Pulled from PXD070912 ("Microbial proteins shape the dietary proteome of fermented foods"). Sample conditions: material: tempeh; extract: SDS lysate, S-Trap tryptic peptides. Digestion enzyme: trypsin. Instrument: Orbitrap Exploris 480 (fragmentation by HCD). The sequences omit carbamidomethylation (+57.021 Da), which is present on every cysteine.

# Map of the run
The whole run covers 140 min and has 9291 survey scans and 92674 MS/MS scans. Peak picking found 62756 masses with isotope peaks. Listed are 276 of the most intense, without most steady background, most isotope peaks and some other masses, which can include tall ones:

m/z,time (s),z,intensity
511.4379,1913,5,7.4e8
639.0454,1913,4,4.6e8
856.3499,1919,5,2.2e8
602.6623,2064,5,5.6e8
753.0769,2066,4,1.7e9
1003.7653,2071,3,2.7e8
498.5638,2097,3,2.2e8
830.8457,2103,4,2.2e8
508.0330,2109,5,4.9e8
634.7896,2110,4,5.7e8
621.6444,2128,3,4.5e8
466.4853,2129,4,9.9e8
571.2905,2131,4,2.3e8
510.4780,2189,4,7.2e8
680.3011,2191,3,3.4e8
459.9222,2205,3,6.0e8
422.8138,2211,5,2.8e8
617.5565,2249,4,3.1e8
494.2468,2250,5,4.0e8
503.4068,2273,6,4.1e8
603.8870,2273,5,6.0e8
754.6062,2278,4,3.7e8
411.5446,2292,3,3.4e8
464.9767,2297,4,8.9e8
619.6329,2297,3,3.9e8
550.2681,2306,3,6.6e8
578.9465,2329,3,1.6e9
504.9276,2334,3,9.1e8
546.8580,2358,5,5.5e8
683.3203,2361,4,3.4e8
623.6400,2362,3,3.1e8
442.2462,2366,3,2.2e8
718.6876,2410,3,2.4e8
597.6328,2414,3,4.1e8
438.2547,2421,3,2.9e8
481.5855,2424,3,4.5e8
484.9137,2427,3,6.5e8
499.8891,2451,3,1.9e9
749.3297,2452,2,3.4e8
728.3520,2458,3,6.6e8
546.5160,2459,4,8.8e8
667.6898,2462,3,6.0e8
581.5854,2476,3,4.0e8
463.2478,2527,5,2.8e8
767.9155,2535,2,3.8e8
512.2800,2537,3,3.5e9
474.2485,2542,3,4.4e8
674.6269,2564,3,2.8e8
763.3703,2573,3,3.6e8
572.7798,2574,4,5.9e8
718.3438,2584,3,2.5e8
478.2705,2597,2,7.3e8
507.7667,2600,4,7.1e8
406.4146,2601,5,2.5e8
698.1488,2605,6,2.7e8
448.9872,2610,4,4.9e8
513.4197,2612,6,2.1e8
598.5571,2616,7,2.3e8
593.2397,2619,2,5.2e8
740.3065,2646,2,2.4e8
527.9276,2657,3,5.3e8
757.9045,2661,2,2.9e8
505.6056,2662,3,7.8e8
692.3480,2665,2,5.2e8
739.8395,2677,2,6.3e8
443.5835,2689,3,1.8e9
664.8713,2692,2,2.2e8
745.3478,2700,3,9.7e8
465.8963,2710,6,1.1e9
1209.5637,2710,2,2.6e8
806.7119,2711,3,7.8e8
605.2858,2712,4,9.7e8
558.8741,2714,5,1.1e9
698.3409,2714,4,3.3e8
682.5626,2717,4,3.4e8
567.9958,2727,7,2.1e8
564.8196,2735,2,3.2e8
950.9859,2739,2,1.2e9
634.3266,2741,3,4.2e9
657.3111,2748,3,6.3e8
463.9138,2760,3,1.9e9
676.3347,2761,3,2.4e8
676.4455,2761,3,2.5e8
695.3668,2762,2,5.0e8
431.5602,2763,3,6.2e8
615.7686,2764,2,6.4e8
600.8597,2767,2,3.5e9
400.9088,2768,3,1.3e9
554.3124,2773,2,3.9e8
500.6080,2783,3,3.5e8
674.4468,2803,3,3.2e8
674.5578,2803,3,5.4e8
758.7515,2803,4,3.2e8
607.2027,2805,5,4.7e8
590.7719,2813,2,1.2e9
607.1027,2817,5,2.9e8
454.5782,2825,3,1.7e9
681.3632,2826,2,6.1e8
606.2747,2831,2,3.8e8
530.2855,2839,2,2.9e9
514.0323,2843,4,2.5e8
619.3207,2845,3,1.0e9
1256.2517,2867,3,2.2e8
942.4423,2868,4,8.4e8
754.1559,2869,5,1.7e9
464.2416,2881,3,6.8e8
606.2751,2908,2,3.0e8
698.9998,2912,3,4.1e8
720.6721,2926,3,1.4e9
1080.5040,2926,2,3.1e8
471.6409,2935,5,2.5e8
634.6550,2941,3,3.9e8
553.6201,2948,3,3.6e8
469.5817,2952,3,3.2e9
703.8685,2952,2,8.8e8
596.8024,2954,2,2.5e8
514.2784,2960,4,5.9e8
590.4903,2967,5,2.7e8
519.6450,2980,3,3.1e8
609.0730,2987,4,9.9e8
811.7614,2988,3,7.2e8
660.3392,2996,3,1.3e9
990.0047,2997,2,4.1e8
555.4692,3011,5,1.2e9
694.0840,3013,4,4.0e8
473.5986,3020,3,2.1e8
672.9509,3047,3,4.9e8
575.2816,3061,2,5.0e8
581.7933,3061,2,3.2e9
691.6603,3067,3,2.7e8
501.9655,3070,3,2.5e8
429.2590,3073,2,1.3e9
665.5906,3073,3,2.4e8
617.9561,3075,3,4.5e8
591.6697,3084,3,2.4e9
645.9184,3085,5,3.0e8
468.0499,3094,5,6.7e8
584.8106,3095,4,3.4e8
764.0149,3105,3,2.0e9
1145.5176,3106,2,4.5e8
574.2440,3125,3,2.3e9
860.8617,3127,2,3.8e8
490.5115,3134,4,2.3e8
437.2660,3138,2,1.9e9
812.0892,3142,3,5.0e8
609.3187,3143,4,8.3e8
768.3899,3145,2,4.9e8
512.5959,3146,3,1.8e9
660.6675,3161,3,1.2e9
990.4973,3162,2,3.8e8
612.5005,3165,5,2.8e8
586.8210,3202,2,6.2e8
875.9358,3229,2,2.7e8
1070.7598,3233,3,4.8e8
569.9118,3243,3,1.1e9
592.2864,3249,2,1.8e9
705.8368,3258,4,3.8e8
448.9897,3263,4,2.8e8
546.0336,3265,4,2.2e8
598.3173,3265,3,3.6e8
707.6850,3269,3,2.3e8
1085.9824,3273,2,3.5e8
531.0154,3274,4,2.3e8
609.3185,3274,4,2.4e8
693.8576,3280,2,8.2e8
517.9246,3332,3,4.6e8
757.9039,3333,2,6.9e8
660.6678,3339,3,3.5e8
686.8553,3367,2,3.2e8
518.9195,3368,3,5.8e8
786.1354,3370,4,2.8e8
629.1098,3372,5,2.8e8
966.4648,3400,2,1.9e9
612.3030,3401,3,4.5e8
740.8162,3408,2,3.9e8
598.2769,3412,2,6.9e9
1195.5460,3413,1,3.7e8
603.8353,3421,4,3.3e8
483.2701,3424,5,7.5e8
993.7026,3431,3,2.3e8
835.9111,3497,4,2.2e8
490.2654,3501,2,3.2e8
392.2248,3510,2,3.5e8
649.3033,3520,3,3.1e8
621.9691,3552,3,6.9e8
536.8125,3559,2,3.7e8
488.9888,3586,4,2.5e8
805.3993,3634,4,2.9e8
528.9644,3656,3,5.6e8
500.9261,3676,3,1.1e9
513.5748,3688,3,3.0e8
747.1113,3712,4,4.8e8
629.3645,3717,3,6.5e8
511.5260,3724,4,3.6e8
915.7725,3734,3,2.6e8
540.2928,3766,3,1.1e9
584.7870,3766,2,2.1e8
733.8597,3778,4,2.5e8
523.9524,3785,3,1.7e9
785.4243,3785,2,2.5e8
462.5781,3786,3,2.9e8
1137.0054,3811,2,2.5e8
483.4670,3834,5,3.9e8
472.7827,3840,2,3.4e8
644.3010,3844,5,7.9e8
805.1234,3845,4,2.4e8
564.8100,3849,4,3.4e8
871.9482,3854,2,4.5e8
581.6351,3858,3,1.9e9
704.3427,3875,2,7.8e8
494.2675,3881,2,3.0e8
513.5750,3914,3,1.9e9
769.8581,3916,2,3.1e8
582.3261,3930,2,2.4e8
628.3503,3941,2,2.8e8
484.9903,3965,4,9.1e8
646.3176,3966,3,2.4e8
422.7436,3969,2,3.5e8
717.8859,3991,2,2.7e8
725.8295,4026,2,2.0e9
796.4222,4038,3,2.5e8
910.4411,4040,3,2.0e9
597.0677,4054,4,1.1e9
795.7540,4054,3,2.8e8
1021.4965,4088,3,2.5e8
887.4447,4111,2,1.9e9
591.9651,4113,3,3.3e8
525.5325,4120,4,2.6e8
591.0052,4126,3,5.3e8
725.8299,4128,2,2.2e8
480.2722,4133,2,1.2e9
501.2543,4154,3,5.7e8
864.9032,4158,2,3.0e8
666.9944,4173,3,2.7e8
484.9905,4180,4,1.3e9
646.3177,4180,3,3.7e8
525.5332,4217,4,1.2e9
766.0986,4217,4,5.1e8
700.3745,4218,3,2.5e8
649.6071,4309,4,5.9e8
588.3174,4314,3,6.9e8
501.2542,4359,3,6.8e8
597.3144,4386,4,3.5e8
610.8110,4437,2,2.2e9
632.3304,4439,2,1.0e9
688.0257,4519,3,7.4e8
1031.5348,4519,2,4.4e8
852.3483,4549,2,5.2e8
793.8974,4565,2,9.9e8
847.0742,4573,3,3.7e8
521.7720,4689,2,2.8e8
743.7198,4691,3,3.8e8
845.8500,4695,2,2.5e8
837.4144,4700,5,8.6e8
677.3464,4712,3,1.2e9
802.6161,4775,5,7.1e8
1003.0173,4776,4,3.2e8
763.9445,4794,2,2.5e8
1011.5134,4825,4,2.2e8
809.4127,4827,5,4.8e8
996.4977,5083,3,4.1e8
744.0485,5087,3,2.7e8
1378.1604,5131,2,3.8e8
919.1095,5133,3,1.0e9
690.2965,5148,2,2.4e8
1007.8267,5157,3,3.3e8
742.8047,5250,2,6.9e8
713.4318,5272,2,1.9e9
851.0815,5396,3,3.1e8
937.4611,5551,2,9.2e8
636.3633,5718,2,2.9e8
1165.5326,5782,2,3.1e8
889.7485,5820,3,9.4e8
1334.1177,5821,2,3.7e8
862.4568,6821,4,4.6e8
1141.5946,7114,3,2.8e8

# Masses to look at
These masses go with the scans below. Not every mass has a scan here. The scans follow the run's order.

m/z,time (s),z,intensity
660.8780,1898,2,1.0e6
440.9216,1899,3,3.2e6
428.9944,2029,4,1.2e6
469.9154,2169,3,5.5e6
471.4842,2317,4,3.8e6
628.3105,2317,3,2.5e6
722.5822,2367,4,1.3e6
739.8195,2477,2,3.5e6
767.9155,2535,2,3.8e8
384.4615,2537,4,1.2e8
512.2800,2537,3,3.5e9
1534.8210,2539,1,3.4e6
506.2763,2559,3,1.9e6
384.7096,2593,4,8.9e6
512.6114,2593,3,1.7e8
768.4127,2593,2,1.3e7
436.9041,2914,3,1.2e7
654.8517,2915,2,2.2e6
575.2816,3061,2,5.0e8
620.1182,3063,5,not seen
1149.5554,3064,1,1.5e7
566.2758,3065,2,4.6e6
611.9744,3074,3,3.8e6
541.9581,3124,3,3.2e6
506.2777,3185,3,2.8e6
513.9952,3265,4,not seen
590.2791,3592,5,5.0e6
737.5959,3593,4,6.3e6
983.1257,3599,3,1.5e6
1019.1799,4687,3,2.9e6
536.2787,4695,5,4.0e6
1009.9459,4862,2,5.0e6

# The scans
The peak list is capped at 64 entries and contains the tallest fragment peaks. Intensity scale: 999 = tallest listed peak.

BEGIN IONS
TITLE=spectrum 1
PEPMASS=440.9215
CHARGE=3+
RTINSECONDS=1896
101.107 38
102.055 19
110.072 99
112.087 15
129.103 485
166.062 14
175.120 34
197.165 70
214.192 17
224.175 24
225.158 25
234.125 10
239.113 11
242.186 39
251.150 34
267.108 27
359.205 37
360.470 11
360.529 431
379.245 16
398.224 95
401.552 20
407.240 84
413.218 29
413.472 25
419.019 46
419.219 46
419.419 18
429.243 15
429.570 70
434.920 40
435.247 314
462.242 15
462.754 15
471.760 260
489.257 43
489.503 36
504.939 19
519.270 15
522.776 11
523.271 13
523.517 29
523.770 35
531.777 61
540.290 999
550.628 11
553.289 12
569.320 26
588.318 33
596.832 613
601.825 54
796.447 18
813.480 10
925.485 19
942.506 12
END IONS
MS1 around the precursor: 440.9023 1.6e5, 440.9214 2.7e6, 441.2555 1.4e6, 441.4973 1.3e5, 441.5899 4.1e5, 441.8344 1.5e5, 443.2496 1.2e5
Annotated peaks:
- y1, 175.120
- y3, 359.205
- y7++, 407.240
- y8, 942.506
- y8++, 471.760
- y9++, 540.290
- y9+++, 360.529
- y10++, 596.832
- y10+++, 398.224
- b2, 242.186
- b3, 379.245
- y5-NH3, 569.320
- y7-NH3, 796.447
- y8-NH3, 925.485
- y8-H2O++, 462.754
- y9-NH3++, 531.777
- y10-NH3++, 588.318
- b2-H2O, 224.175
- b2-NH3, 225.158
- a1, 101.107
- a2, 214.192
- precursor-H2O+++, 434.920
- precursor-NH3+++, 435.247
- HE-CO internal, 239.113
- LH internal, 251.150
- HE internal, 267.108
- imm E, 102.055
- imm H, 110.072
- imm R-NH3, 112.087
Peptide call: KLHENIARPSR, probability 99%

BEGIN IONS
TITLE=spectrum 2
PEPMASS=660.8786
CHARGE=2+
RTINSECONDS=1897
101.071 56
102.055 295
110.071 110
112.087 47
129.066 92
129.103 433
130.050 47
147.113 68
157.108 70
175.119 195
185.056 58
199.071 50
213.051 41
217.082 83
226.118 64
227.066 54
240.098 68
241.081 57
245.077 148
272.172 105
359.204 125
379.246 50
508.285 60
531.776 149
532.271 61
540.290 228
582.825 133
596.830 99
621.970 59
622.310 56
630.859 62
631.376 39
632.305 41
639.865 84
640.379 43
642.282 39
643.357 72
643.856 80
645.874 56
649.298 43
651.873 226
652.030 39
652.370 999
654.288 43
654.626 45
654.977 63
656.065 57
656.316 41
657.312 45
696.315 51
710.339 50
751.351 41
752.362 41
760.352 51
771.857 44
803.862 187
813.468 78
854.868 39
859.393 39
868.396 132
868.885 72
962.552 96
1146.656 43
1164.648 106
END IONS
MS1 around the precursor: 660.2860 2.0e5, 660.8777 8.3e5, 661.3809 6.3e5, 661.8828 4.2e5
Same neutral mass as scan 1, in a different charge state and at about the same time. Recurring here: that scan's b3, y1, y3, y9++ and y10++.
Annotated peaks:
- y1, 175.119
- y3, 359.204
- y7, 813.468
- y9++, 540.290
- y10++, 596.830
- b3, 379.246
- b4, 508.285
- b8, 962.552
- y1-H2O, 157.108
- y9-NH3++, 531.776
- precursor-H2O++, 651.873
- precursor-NH3++, 652.370
- imm E, 102.055
- imm H, 110.071
- imm R-NH3, 112.087
Peptide call: KLHENIARPSR, probability 99%

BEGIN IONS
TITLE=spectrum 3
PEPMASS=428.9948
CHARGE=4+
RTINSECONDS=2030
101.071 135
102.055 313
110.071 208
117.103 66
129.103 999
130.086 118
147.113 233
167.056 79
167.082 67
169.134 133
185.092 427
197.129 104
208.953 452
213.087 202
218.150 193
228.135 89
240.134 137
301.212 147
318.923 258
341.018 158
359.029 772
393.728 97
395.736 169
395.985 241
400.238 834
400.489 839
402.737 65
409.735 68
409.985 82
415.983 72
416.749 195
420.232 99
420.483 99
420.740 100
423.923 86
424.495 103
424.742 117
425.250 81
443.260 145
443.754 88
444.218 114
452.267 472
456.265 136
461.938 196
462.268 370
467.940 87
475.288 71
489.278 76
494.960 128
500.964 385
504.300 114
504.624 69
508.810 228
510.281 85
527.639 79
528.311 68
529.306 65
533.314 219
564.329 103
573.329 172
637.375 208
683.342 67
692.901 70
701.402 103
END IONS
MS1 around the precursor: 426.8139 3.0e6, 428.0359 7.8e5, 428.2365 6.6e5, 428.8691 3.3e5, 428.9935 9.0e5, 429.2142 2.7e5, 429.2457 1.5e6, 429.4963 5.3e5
Annotated peaks:
- y1, 147.113
- y2, 218.150
- y4, 475.288
- y7++, 416.749
- y8++, 452.267
- y9++, 508.810
- y10++, 573.329
- y11++, 637.375
- y12++, 701.402
- y12+++, 467.940
- y13+++, 500.964
- y14+++, 533.314
- y14++++, 400.238
- b2, 213.087
- b12+++, 456.265
- y1-H2O, 129.103
- y1-NH3, 130.086
- y8-H2O++, 443.260
- y8-NH3++, 443.754
- y10-H2O++, 564.329
- a2, 185.092
- precursor-H2O++++, 424.495
- precursor-NH3++++, 424.742
- imm Q, 101.071
- imm E, 102.055
- y14++++ iso1, 400.489
Peptide call: DPVQKELATQKKEAK, probability 99%

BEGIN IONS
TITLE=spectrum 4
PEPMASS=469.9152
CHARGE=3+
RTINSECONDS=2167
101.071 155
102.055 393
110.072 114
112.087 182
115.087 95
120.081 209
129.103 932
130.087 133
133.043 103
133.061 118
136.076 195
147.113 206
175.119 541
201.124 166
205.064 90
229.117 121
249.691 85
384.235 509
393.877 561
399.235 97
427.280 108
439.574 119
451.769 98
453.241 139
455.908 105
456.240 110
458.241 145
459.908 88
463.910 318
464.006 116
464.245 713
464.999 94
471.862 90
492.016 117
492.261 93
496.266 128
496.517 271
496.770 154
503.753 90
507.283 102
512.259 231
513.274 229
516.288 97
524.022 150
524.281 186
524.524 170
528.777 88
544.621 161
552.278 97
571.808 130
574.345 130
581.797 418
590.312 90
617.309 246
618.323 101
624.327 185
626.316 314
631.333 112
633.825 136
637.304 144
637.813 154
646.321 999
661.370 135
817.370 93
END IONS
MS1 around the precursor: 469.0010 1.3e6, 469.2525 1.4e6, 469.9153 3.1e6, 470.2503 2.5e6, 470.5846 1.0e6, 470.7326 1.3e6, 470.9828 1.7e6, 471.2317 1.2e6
Annotated peaks:
- y1, 175.119
- y8++, 512.259
- y9++, 590.312
- y9+++, 393.877
- b2, 229.117
- b4, 513.274
- b7, 817.370
- b10++, 617.309
- y3-NH3, 427.280
- y4-NH3, 574.345
- y5-NH3, 661.370
- y8-NH3++, 503.753
- y9-NH3++, 581.797
- y10-NH3++, 646.321
- a2, 201.124
- precursor-H2O+++, 463.910
- precursor-NH3+++, 464.245
- imm Q, 101.071
- imm E, 102.055
- imm R-NH3, 112.087
- imm F, 120.081
- imm C(cam), 133.043
Peptide call: VERQCGSFLRR, probability 99%

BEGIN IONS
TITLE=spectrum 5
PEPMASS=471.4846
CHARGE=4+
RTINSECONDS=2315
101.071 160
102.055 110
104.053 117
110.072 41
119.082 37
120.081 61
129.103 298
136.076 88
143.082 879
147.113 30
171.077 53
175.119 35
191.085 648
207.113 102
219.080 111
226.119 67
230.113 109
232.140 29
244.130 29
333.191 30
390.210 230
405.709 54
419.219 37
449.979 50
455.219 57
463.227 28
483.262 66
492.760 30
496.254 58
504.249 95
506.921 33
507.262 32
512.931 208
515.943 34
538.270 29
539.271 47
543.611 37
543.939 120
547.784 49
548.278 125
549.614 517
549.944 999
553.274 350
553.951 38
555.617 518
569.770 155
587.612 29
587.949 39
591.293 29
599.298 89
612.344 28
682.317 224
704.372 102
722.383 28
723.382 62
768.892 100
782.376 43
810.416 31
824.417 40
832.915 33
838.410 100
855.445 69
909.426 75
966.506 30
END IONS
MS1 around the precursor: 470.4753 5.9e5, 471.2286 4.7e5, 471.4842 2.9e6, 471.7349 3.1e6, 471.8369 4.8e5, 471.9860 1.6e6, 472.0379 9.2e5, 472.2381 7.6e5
Annotated peaks:
- y1, 175.119
- y2, 232.140
- y3, 333.191
- y4, 390.210
- y5, 553.274
- y6, 682.317
- y7, 810.416
- y7++, 405.709
- y8++, 463.227
- y12++, 704.372
- y13++, 768.892
- y13+++, 512.931
- y14++, 832.915
- y14+++, 555.617
- y15+++, 599.298
- b2, 219.080
- y14-NH3++, 824.417
- a2, 191.085
- imm Q, 101.071
- imm E, 102.055
- imm M, 104.053
- imm Y, 136.076
Peptide call: SMQEVRVQDKEYGTGR, probability 99%

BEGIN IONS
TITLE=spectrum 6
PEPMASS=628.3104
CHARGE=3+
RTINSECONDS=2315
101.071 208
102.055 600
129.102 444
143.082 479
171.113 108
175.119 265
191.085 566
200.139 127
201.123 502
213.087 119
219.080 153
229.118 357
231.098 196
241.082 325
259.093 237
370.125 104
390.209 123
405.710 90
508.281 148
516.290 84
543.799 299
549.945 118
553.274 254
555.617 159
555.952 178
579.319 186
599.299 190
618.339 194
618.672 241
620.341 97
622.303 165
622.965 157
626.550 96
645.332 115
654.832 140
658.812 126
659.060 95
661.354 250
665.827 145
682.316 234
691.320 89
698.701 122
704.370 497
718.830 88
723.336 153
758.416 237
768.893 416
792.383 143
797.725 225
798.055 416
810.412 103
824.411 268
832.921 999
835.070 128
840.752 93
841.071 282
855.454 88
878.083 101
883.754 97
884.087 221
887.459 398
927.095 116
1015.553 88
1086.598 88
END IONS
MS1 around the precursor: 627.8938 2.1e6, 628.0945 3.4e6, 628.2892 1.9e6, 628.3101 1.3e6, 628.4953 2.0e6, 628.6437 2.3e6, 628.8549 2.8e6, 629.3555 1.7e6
The same neutral mass as scan 5, in a different charge state and at about the same time. Recurring here: scan 5's y6, y7, y7++, y12++, y13++, y14++, y14+++ and y15+++.
Annotated peaks:
- y1, 175.119
- y4, 390.209
- y5, 553.274
- y6, 682.316
- y7, 810.412
- y7++, 405.710
- y11++, 654.832
- y12++, 704.370
- y13++, 768.893
- y14++, 832.921
- y14+++, 555.617
- y15+++, 599.299
- b2, 219.080
- b11++, 665.827
- y14-NH3++, 824.411
- a2, 191.085
- precursor-H2O+++, 622.303
- imm Q, 101.071
- imm E, 102.055
- y14+++ iso1, 555.952
Peptide call: SMQEVRVQDKEYGTGR, probability 99%
Looks chimeric with: VAAKELEQVNR, 2+, precursor 628.85. Ions: b2 171.113, y4 516.290, y5 645.332, y6 758.416, y7 887.459, y8 1015.553, y9 1086.598

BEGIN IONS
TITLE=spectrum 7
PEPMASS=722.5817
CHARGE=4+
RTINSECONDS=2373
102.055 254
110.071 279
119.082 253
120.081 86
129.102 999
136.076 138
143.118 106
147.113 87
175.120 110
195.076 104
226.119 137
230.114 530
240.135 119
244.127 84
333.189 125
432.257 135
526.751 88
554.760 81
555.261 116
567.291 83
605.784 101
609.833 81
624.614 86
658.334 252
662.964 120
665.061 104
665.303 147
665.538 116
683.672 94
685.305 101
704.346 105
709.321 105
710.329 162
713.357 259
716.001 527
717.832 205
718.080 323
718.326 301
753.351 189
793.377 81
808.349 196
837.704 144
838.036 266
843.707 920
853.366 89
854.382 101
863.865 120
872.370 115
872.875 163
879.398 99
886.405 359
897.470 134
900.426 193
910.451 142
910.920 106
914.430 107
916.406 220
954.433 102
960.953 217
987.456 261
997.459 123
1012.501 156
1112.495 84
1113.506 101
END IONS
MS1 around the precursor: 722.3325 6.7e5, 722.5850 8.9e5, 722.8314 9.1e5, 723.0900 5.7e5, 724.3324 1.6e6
Annotated peaks:
- y1, 175.120
- y5, 567.291
- y7, 753.351
- y8, 900.426
- y9, 987.456
- y15++, 808.349
- y16++, 872.370
- y17+++, 624.614
- y23+++, 843.707
- y24+++, 886.405
- b2, 230.114
- b18+++, 662.964
- y16-NH3++, 863.865
- b9-H2O, 997.459
- precursor-H2O++++, 717.832
- precursor-NH3++++, 718.080
- imm E, 102.055
- imm H, 110.071
- imm F, 120.081
- imm Y, 136.076
- precursor-NH3++++ iso1, 718.326
- y16++ iso1, 872.875
Peptide call: TQKPSTEENKQGDTMSHSFGEGYATR selected as M+1, probability 85%

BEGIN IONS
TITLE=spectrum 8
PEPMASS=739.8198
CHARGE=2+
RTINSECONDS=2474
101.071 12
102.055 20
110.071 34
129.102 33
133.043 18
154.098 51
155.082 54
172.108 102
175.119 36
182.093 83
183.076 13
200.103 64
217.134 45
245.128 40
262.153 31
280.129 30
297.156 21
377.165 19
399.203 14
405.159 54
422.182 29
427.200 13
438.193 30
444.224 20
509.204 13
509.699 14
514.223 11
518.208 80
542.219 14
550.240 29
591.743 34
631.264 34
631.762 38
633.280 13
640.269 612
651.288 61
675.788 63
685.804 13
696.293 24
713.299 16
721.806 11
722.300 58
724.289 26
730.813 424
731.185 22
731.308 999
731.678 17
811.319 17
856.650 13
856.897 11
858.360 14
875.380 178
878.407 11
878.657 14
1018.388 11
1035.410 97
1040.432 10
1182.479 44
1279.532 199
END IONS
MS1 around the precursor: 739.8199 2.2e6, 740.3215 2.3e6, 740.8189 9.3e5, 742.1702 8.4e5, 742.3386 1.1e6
Annotated peaks:
- y1, 175.119
- y2, 262.153
- y3, 422.182
- y4, 550.240
- y5, 651.288
- y7, 875.380
- y7++, 438.193
- y8, 1035.410
- y8++, 518.208
- y9, 1182.479
- y9++, 591.743
- y10, 1279.532
- y10++, 640.269
- y11++, 675.788
- b2, 200.103
- b3, 297.156
- b4, 444.224
- y2-NH3, 245.128
- y3-NH3, 405.159
- y5-H2O, 633.280
- y7-NH3, 858.360
- y8-NH3, 1018.388
- y8-H2O++, 509.204
- y8-NH3++, 509.699
- y10-H2O++, 631.264
- y10-NH3++, 631.762
- b2-H2O, 182.093
- b2-NH3, 183.076
- b3-NH3, 280.129
- b4-NH3, 427.200
- b6-NH3, 724.289
- b7-NH3, 811.319
- b9-NH3, 1040.432
- a1, 101.071
- a2, 172.108
- precursor-H2O++, 730.813
- precursor-NH3++, 731.308
- PFCH internal, 542.219
- imm H, 110.071
- imm C(cam), 133.043
Peptide call: QAPFCHSTQCSR, probability 99%

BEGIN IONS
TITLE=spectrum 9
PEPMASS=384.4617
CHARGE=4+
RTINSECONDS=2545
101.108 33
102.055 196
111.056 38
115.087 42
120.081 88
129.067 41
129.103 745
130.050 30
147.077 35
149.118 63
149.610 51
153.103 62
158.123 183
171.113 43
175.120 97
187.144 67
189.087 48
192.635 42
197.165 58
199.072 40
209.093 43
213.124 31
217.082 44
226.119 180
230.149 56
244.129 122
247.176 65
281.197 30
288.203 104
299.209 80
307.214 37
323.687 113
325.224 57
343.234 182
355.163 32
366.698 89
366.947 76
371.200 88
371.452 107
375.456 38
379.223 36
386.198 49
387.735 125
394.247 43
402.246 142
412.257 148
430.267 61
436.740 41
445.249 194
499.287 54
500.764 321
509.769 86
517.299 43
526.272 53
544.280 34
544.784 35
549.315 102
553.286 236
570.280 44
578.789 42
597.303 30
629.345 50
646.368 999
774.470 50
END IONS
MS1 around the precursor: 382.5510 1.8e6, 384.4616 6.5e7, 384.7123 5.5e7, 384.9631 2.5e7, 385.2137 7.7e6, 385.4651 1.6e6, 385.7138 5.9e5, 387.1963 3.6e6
Annotated peaks:
- y1, 175.120
- y2, 288.203
- y3, 402.246
- y4, 549.315
- y5, 646.368
- y5++, 323.687
- y6, 774.470
- y6++, 387.735
- y7++, 445.249
- y8++, 509.769
- y9++, 553.286
- b2, 230.149
- b3, 343.234
- b4, 430.267
- b5, 517.299
- y5-NH3, 629.345
- y6-NH3++, 379.223
- y7-NH3++, 436.740
- y8-H2O++, 500.764
- y9-H2O++, 544.280
- b2-NH3, 213.124
- b3-H2O, 325.224
- b4-H2O, 412.257
- b5-H2O, 499.287
- a1, 101.108
- SE-CO internal, 189.087
- SE-H2O internal, 199.072
- SE internal, 217.082
- DK internal, 244.129
- imm E, 102.055
- imm F, 120.081
- y9-H2O++ iso1, 544.784
Peptide call: KTISSEDKPFNLR, probability 99%

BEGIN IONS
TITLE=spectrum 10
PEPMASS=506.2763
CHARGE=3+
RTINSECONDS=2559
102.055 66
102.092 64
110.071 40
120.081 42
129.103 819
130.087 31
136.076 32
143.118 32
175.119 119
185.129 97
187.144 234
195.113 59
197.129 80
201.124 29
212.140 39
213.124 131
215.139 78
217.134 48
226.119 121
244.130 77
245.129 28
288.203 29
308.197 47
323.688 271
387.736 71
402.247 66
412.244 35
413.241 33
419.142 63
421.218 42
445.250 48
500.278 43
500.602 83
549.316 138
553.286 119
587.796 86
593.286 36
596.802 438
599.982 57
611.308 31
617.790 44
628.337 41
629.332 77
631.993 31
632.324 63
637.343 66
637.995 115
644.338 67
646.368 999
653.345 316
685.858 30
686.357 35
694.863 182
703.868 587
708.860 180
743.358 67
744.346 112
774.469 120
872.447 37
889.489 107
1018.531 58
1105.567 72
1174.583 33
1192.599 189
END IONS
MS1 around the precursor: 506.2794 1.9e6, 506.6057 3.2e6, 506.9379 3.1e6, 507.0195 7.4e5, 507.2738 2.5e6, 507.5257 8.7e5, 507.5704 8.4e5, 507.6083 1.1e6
Against scan 9, this peptide measures about 18.01 Da lighter. Recurring here: scan 9's y3, y4, y5, y5++, y6, y6++, y7++ and y9++. Moved by the same mass: scan 9's b2 to 212.140.
Annotated peaks:
- y1, 175.119
- y2, 288.203
- y3, 402.247
- y4, 549.316
- y5, 646.368
- y5++, 323.688
- y6, 774.469
- y6++, 387.736
- y7, 889.489
- y7++, 445.250
- y8, 1018.531
- y9, 1105.567
- y9++, 553.286
- y10, 1192.599
- y10++, 596.802
- y11++, 653.345
- y12++, 694.863
- b2, 212.140
- b6, 628.337
- b7, 743.358
- y10-H2O, 1174.583
- y10-H2O++, 587.796
- y11-H2O++, 644.338
- y12-H2O++, 685.858
- b2-NH3, 195.113
- b3-NH3, 308.197
- b6-NH3, 611.308
- precursor-H2O+++, 500.278
- precursor-NH3+++, 500.602
- T[Dehydrated]I internal, 197.129
- IS internal, 201.124
- PF-CO internal, 217.134
- DK internal, 244.130
- PF internal, 245.129
- SSED internal, 419.142
- imm E, 102.055
- imm F, 120.081
- y12-H2O++ iso1, 686.357
Peptide call: KT[Dehydrated]ISSEDKPFNLR, probability 90%

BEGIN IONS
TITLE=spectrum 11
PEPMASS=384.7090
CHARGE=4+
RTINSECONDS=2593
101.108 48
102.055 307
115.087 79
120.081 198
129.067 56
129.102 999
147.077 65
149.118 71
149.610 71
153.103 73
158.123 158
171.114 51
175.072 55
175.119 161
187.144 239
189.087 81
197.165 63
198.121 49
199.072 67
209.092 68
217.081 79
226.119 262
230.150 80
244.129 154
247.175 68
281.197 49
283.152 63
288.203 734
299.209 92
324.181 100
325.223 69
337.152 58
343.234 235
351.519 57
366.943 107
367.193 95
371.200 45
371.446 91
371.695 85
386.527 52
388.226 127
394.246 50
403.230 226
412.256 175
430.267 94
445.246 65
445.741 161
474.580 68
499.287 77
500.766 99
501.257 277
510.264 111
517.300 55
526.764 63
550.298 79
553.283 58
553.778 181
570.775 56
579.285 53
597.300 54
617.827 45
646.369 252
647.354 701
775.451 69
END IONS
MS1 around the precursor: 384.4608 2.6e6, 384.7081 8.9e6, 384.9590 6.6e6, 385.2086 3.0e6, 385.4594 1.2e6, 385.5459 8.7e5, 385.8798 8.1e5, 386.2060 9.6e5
Relative to scan 9, this peptide measures about 0.99 Da heavier. Shared peaks include that scan's b2, b3, b4, b5, y1 and y2. Moved by the same mass, divided by the ion's charge: that scan's y3 to 403.230, y4 to 550.298, y5 to 647.354, y5++ to 324.181, y6 to 775.451.
Annotated peaks:
- y1, 175.119
- y2, 288.203
- y3, 403.230
- y4, 550.298
- y5, 647.354
- y5++, 324.181
- y6, 775.451
- y6++, 388.226
- y7++, 445.741
- y8++, 510.264
- y9++, 553.778
- y10++, 597.300
- b2, 230.150
- b3, 343.234
- b4, 430.267
- b5, 517.300
- y8-H2O++, 501.257
- b3-H2O, 325.223
- b4-H2O, 412.256
- b5-H2O, 499.287
- a1, 101.108
- SS-CO internal, 147.077
- SS internal, 175.072
- SE-CO internal, 189.087
- SE-H2O internal, 199.072
- SE internal, 217.081
- DK internal, 244.129
- imm E, 102.055
- imm F, 120.081
Peptide call: KTISSEDKPFN[Deamidated]LR, probability 99%

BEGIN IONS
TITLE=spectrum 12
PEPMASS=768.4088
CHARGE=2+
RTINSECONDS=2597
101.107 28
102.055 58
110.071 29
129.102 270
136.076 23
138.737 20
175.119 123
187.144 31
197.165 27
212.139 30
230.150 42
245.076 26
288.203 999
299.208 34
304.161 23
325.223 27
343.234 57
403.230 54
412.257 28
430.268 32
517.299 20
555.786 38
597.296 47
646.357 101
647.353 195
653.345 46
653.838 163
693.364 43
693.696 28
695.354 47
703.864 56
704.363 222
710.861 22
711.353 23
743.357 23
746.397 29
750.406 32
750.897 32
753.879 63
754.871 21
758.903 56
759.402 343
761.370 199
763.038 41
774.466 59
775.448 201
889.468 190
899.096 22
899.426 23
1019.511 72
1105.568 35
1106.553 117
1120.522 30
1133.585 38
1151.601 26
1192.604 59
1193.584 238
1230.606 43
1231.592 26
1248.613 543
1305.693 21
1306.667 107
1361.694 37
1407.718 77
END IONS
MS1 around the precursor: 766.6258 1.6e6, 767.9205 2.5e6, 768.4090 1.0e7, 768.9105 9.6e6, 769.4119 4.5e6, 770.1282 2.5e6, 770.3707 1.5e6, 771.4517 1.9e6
The same neutral mass as scan 11, at another charge and at about the same time. The peaks in common include that scan's b4, b5, y1, y2, y3, y5, y6 and y10++.
Annotated peaks:
- y1, 175.119
- y2, 288.203
- y3, 403.230
- y5, 647.353
- y6, 775.448
- y8, 1019.511
- y9, 1106.553
- y10, 1193.584
- y10++, 597.296
- y11, 1306.667
- y11++, 653.838
- y12, 1407.718
- y12++, 704.363
- b2, 230.150
- b3, 343.234
- b4, 430.268
- b5, 517.299
- b7, 761.370
- b8, 889.468
- b10, 1133.585
- b11, 1248.613
- b12, 1361.694
- y12-H2O++, 695.354
- b2-H2O, 212.139
- b3-H2O, 325.223
- b4-H2O, 412.257
- b7-H2O, 743.357
- b11-H2O, 1230.606
- b11-NH3, 1231.592
- a1, 101.107
- precursor-H2O++, 759.402
- ED internal, 245.076
- imm E, 102.055
Peptide call: KTISSEDKPFN[Deamidated]LR, probability 99%

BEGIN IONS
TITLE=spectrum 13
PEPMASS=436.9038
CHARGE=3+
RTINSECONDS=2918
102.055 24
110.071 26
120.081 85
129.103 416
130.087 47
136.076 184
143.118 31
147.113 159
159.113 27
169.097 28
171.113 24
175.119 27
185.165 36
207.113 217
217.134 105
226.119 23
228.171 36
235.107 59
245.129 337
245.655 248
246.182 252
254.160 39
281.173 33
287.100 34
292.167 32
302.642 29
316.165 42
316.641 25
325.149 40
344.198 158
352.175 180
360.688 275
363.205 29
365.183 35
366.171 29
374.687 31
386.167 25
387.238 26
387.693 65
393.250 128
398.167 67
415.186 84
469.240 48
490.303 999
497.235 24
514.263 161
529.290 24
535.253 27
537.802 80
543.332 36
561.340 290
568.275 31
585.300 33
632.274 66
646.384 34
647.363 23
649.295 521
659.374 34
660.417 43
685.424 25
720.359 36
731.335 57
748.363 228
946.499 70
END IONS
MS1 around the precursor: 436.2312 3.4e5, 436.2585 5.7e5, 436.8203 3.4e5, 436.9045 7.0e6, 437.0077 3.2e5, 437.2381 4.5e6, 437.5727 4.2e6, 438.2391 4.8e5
Annotated peaks:
- y1, 147.113
- y2, 246.182
- y3, 393.250
- y4, 490.303
- y4++, 245.655
- y5, 561.340
- y5++, 281.173
- y9, 946.499
- y10++, 537.802
- b2, 235.107
- b3, 363.205
- b5, 535.253
- b6, 649.295
- b6++, 325.149
- b7, 748.363
- b7++, 374.687
- y1-H2O, 129.103
- y1-NH3, 130.087
- y2-H2O, 228.171
- y10-NH3++, 529.290
- b6-NH3, 632.274
- b6-NH3++, 316.641
- b7-NH3, 731.335
- b7-NH3++, 366.171
- a2, 207.113
- VA-CO internal, 143.118
- AP internal, 169.097
- VA internal, 171.113
- PF-CO internal, 217.134
- PF internal, 245.129
- DGN internal, 287.100
- YK internal, 292.167
- APF internal, 316.165
- PFV internal, 344.198
- DGNV internal, 386.167
- imm F, 120.081
- imm Y, 136.076
Peptide call: AYKDGNVAPFVK, probability 99%

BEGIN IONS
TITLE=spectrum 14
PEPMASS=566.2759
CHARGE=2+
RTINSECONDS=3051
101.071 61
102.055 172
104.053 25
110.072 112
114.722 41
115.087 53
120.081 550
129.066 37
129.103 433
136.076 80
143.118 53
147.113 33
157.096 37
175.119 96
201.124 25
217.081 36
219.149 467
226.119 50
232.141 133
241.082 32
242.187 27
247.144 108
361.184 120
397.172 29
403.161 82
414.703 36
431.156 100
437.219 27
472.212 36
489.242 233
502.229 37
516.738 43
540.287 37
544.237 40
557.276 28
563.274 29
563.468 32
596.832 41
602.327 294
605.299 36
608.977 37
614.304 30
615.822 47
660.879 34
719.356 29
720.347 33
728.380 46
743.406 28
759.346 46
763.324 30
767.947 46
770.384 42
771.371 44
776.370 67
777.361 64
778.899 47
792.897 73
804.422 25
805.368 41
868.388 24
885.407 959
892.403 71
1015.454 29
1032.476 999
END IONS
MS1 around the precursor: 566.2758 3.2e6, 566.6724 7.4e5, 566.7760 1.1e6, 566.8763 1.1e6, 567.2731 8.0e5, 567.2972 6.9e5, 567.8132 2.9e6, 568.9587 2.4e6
Annotated peaks:
- y1, 175.119
- y2, 232.141
- y3, 361.184
- y4, 489.242
- y5, 602.327
- y7, 770.384
- y8, 885.407
- y9, 1032.476
- y9++, 516.738
- b2, 247.144
- b7, 771.371
- y4-NH3, 472.212
- y8-NH3, 868.388
- y9-NH3, 1015.454
- a2, 219.149
- precursor-H2O++, 557.276
- DGE[Dehydrated]L internal, 397.172
- FDGE[Dehydrated] internal, 431.156
- imm Q, 101.071
- imm E, 102.055
- imm F, 120.081
Peptide call: VFDGE[Dehydrated]LQEGR, probability 75% or VFD[Dehydrated]GELQEGR, probability 10%

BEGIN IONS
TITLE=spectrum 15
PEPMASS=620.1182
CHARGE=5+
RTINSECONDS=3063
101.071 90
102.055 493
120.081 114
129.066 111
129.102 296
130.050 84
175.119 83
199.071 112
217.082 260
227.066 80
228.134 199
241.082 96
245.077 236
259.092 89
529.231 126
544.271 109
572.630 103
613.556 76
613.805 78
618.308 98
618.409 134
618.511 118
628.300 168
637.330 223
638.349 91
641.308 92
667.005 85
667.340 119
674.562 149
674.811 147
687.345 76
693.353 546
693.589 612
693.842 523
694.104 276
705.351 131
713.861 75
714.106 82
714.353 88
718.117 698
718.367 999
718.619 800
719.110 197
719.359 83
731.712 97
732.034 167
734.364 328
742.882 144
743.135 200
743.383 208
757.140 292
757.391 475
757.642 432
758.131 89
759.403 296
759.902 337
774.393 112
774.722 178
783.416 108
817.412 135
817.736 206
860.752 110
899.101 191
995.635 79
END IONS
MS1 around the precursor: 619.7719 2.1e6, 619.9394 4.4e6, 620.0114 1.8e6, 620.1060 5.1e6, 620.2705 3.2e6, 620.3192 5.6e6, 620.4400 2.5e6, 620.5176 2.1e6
Annotated peaks:
- y1, 175.119
- y4, 529.231
- y5, 628.300
- y9++, 544.271
- y18+++, 667.005
- y19+++, 705.351
- y20+++, 734.364
- b2, 129.066
- b3, 228.134
- b8, 783.416
- a2, 101.071
- imm E, 102.055
- y18+++ iso1, 667.340
Peptide call: AGVVGRQDISDVARNEGVSVTETKVGCHR, probability 90%

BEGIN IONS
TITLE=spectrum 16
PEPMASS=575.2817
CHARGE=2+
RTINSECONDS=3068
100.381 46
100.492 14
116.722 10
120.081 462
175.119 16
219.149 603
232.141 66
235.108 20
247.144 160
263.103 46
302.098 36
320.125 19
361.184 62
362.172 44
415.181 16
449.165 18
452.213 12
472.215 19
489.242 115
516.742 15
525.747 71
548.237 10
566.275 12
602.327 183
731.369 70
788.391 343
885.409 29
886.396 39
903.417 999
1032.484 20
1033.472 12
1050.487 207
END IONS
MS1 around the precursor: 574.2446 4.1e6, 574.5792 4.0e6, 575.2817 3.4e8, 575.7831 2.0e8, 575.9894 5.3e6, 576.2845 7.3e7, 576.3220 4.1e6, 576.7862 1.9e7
Annotated peaks:
- y1, 175.119
- y2, 232.141
- y3, 361.184
- y4, 489.242
- y5, 602.327
- y6, 731.369
- y7, 788.391
- y8, 903.417
- y8++, 452.213
- y9, 1050.487
- y9++, 525.747
- b2, 247.144
- b3, 362.172
- b5, 548.237
- y4-NH3, 472.215
- y8-H2O, 885.409
- y8-NH3, 886.396
- y9-H2O, 1032.484
- y9-H2O++, 516.742
- a2, 219.149
- precursor-H2O++, 566.275
- FD-CO internal, 235.108
- FD internal, 263.103
- DGE internal, 302.098
- FDG internal, 320.125
- DGEL internal, 415.181
- FDGE internal, 449.165
- imm F, 120.081
Peptide call: VFDGELQEGR, probability 99%

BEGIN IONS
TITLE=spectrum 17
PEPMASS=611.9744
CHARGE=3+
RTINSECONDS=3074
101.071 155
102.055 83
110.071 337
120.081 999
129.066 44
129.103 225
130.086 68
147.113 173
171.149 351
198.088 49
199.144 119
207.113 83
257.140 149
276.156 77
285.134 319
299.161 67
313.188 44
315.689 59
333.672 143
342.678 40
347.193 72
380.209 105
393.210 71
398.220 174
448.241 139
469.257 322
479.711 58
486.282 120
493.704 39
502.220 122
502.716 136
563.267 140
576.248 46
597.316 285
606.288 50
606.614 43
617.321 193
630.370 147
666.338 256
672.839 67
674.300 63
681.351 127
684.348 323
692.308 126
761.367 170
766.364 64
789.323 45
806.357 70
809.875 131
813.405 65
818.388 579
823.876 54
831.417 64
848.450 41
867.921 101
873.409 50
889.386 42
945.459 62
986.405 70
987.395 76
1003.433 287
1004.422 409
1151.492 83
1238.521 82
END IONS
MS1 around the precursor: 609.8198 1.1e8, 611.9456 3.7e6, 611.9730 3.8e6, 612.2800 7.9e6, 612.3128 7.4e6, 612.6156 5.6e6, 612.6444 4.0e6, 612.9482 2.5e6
Annotated peaks:
- y5, 630.370
- y5++, 315.689
- y11++, 617.321
- y12++, 681.351
- y13++, 761.367
- y14++, 818.388
- y15++, 867.921
- b2, 199.144
- b3, 313.188
- y12-NH3++, 672.839
- y14-NH3++, 809.875
- a2, 171.149
- imm Q, 101.071
- imm E, 102.055
- imm F, 120.081
Peptide call: VVNCQGNAVFDGELRR, probability 90%

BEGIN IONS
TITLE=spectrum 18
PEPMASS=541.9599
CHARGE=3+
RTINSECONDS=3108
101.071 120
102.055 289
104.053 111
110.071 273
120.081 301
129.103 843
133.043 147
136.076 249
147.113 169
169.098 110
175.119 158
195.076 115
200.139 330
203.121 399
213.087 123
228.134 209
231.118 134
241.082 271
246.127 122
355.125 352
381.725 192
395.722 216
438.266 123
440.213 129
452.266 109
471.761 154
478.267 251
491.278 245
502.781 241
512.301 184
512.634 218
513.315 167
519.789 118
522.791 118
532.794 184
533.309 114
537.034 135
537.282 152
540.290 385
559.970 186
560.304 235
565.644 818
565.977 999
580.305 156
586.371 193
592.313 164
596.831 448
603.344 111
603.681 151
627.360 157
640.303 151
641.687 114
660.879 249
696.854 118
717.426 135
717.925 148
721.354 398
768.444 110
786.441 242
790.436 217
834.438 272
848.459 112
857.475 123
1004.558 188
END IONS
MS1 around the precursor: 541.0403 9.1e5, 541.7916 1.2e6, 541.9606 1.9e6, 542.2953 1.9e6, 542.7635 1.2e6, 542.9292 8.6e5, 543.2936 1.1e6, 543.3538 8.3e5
Annotated peaks:
- y1, 147.113
- y4, 478.267
- y5, 592.313
- y6, 721.354
- y7, 834.438
- y9++, 522.791
- b5, 580.305
- b7, 790.436
- b7++, 395.722
- b8++, 452.266
- y1-H2O, 129.103
- b2-NH3, 169.098
- b4-H2O++, 246.127
- imm E, 102.055
- imm H, 110.071
- imm Y, 136.076
Peptide call: GKWHAPLIENPAYK, probability 90%

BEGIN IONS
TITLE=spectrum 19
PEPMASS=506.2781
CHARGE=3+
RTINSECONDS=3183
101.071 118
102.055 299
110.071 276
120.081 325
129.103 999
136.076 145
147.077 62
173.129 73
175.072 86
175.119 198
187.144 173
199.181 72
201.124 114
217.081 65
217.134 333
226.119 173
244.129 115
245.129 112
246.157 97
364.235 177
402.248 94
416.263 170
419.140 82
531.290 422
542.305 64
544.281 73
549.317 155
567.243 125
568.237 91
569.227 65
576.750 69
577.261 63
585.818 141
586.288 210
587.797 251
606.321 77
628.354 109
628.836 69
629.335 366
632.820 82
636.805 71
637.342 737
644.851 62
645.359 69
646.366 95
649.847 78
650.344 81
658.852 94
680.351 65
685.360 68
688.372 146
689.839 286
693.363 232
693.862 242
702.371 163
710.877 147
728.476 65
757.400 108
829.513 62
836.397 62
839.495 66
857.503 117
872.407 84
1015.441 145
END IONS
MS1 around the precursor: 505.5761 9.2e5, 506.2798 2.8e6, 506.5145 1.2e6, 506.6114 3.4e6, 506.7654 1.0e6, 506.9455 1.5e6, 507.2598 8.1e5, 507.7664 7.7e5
Annotated peaks:
- y1, 175.119
- y3, 402.248
- y4, 549.317
- y5, 646.366
- y9++, 544.281
- y10++, 587.797
- y5-NH3, 629.335
- imm E, 102.055
- imm F, 120.081
Peptide call: KTISS[Dehydrated]EDKPFNLR, probability 40% or KTISSED[Dehydrated]KPFNLR, probability 25% or KTISSE[Dehydrated]DKPFNLR, probability 20%

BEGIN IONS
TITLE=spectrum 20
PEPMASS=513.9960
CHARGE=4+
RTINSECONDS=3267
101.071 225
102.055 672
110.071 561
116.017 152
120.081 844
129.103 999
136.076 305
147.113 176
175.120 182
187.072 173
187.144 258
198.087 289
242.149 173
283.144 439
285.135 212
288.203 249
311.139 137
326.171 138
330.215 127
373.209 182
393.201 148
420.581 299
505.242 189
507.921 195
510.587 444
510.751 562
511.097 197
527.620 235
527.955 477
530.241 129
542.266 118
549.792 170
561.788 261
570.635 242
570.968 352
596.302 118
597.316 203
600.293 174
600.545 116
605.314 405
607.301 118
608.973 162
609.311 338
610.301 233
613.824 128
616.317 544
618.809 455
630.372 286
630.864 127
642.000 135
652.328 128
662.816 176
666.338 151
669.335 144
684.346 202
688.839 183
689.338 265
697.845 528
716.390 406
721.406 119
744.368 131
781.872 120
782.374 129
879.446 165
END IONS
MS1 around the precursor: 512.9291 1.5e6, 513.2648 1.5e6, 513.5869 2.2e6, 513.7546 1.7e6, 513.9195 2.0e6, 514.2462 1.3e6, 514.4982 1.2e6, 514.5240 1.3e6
Annotated peaks:
- y1, 175.120
- y2, 288.203
- y8++, 561.788
- y9++, 618.809
- y10++, 669.335
- y11++, 697.845
- b5, 530.241
- y9-NH3++, 610.301
- y11-H2O++, 688.839
- y11-NH3++, 689.338
- y13-H2O++, 781.872
- imm E, 102.055
- imm F, 120.081
- y13-H2O++ iso1, 782.374
Peptide call: KSPCGEGTNTWDRFELR, probability 90%

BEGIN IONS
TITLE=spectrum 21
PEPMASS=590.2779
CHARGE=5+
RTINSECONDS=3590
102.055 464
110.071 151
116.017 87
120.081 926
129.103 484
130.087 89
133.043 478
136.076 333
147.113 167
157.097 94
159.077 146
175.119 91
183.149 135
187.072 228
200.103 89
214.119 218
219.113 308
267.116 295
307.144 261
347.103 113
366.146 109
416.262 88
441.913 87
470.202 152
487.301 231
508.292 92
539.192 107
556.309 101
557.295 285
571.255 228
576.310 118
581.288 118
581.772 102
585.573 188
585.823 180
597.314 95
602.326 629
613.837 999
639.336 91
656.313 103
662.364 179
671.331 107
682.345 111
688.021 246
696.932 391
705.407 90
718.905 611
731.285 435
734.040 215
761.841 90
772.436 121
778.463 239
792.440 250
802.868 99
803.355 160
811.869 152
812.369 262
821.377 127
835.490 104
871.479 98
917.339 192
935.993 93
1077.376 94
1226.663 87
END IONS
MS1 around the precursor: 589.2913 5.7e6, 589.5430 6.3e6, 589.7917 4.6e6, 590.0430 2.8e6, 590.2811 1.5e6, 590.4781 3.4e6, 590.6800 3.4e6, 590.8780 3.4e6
Annotated peaks:
- y1, 147.113
- y2, 307.144
- y3, 470.202
- y4, 571.255
- y5, 731.285
- y5++, 366.146
- y8, 1077.376
- y8++, 539.192
- b2, 157.097
- b5, 508.292
- b11++, 557.295
- b12, 1226.663
- b12++, 613.837
- b13++, 662.364
- b13+++, 441.913
- b14++, 718.905
- b15++, 792.440
- b17++, 871.479
- b18++, 935.993
- y1-NH3, 130.087
- a2, 129.103
- TG internal, 159.077
- GE internal, 187.072
- GEC internal, 347.103
- imm E, 102.055
- imm H, 110.071
- imm F, 120.081
- imm C(cam), 133.043
- imm Y, 136.076
Peptide call: GVTHLKPGDHALPIFTGECGECTYCK, probability 99%

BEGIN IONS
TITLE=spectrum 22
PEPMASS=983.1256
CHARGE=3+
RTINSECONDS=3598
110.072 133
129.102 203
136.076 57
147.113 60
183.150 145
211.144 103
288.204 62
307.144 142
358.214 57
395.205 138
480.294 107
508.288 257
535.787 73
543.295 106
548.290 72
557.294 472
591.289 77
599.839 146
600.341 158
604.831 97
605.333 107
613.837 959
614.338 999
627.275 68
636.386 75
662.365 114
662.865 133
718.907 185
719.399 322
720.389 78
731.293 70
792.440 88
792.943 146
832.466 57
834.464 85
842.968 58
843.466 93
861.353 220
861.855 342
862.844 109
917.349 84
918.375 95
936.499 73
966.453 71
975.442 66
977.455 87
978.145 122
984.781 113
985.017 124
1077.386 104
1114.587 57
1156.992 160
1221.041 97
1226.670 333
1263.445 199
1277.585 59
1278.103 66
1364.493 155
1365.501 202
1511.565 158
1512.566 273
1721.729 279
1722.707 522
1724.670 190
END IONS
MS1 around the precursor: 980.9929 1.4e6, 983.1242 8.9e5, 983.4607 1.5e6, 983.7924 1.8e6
Same neutral mass as scan 21, at another charge and at about the same time. Shared peaks include that scan's b12++, b13++, b14++, b15++, y1, y2, y5 and y8.
Annotated peaks:
- y1, 147.113
- y2, 307.144
- y5, 731.293
- y7, 917.349
- y8, 1077.386
- y10, 1263.445
- y11, 1364.493
- y12, 1511.565
- y14++, 861.353
- b4, 395.205
- b5, 508.288
- b6, 636.386
- b11++, 557.294
- b12, 1226.670
- b12++, 613.837
- b13++, 662.365
- b14++, 718.907
- b15++, 792.440
- b16++, 842.968
- b7-H2O++, 358.214
- b11-H2O++, 548.290
- b12-H2O++, 604.831
- a2, 129.102
- a5, 480.294
- precursor-NH3+++, 977.455
- LP-CO internal, 183.150
- LP internal, 211.144
- PGDHAL internal, 591.289
- imm H, 110.072
- imm Y, 136.076
- b12-H2O++ iso1, 605.333
- b12++ iso1, 614.338
- b13++ iso1, 662.865
- b15++ iso1, 792.943
- b16++ iso1, 843.466
- y14++ iso1, 861.855
- y11 iso1, 1365.501
- y12 iso1, 1512.566
Peptide call: GVTHLKPGDHALPIFTGECGECTYCK, probability 99%

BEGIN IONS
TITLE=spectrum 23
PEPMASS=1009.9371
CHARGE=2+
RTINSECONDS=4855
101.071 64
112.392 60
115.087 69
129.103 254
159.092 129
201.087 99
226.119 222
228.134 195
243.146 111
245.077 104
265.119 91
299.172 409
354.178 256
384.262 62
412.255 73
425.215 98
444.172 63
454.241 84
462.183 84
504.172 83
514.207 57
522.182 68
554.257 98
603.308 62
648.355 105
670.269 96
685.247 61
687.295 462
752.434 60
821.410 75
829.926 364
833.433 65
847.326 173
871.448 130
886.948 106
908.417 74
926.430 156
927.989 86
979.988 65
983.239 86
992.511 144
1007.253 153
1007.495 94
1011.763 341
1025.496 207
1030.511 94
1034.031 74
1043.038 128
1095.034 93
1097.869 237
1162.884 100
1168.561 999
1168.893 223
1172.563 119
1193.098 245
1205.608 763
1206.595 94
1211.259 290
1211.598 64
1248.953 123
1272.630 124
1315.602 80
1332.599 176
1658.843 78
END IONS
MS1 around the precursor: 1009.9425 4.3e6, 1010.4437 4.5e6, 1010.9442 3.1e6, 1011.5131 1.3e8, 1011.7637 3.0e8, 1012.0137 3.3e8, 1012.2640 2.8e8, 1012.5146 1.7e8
Annotated peaks:
- y4, 462.183
- y6, 687.295
- y7, 847.326
- b4, 522.182
- b5, 685.247
- b7, 926.430
- b8, 1025.496
- b9, 1172.563
- b10, 1332.599
- y2-H2O, 245.077
- y4-H2O, 444.172
- y6-NH3, 670.269
- b4-H2O, 504.172
- b7-H2O, 908.417
- a2, 265.119
- PQQ internal, 354.178
- PQQA internal, 425.215
- CPQQ internal, 514.207
- PQQAE internal, 554.257
- imm Q, 101.071
Peptide call: EYNDYKLVFCPQQAED, probability 90%

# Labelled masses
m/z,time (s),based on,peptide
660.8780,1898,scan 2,KLHENIARPSR
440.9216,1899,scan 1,KLHENIARPSR
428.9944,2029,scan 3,DPVQKELATQKKEAK
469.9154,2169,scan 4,VERQCGSFLRR
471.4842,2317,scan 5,SMQEVRVQDKEYGTGR
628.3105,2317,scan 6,SMQEVRVQDKEYGTGR
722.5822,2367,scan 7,TQKPSTEENKQGDTMSHSFGEGYATR selected as M+1
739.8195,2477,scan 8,QAPFCHSTQCSR
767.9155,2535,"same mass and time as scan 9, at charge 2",KTISSEDKPFNLR
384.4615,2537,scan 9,KTISSEDKPFNLR
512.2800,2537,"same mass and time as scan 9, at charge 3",KTISSEDKPFNLR
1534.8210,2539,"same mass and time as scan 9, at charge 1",KTISSEDKPFNLR
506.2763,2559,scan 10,KT[Dehydrated]ISSEDKPFNLR
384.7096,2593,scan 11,KTISSEDKPFN[Deamidated]LR
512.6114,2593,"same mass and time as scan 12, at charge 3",KTISSEDKPFN[Deamidated]LR
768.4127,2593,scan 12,KTISSEDKPFN[Deamidated]LR
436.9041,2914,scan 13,AYKDGNVAPFVK
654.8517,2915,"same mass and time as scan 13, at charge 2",AYKDGNVAPFVK
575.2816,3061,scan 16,VFDGELQEGR
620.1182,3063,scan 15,AGVVGRQDISDVARNEGVSVTETKVGCHR
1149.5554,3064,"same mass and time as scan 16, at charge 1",VFDGELQEGR
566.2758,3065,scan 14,VFDGE[Dehydrated]LQEGR (site uncertain)
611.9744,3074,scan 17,VVNCQGNAVFDGELRR
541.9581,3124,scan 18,GKWHAPLIENPAYK
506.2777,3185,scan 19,KTISS[Dehydrated]EDKPFNLR (site uncertain)
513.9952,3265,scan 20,KSPCGEGTNTWDRFELR
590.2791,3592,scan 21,GVTHLKPGDHALPIFTGECGECTYCK
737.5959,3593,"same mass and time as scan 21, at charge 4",GVTHLKPGDHALPIFTGECGECTYCK
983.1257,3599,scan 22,GVTHLKPGDHALPIFTGECGECTYCK
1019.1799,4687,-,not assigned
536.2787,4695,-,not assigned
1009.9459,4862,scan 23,EYNDYKLVFCPQQAED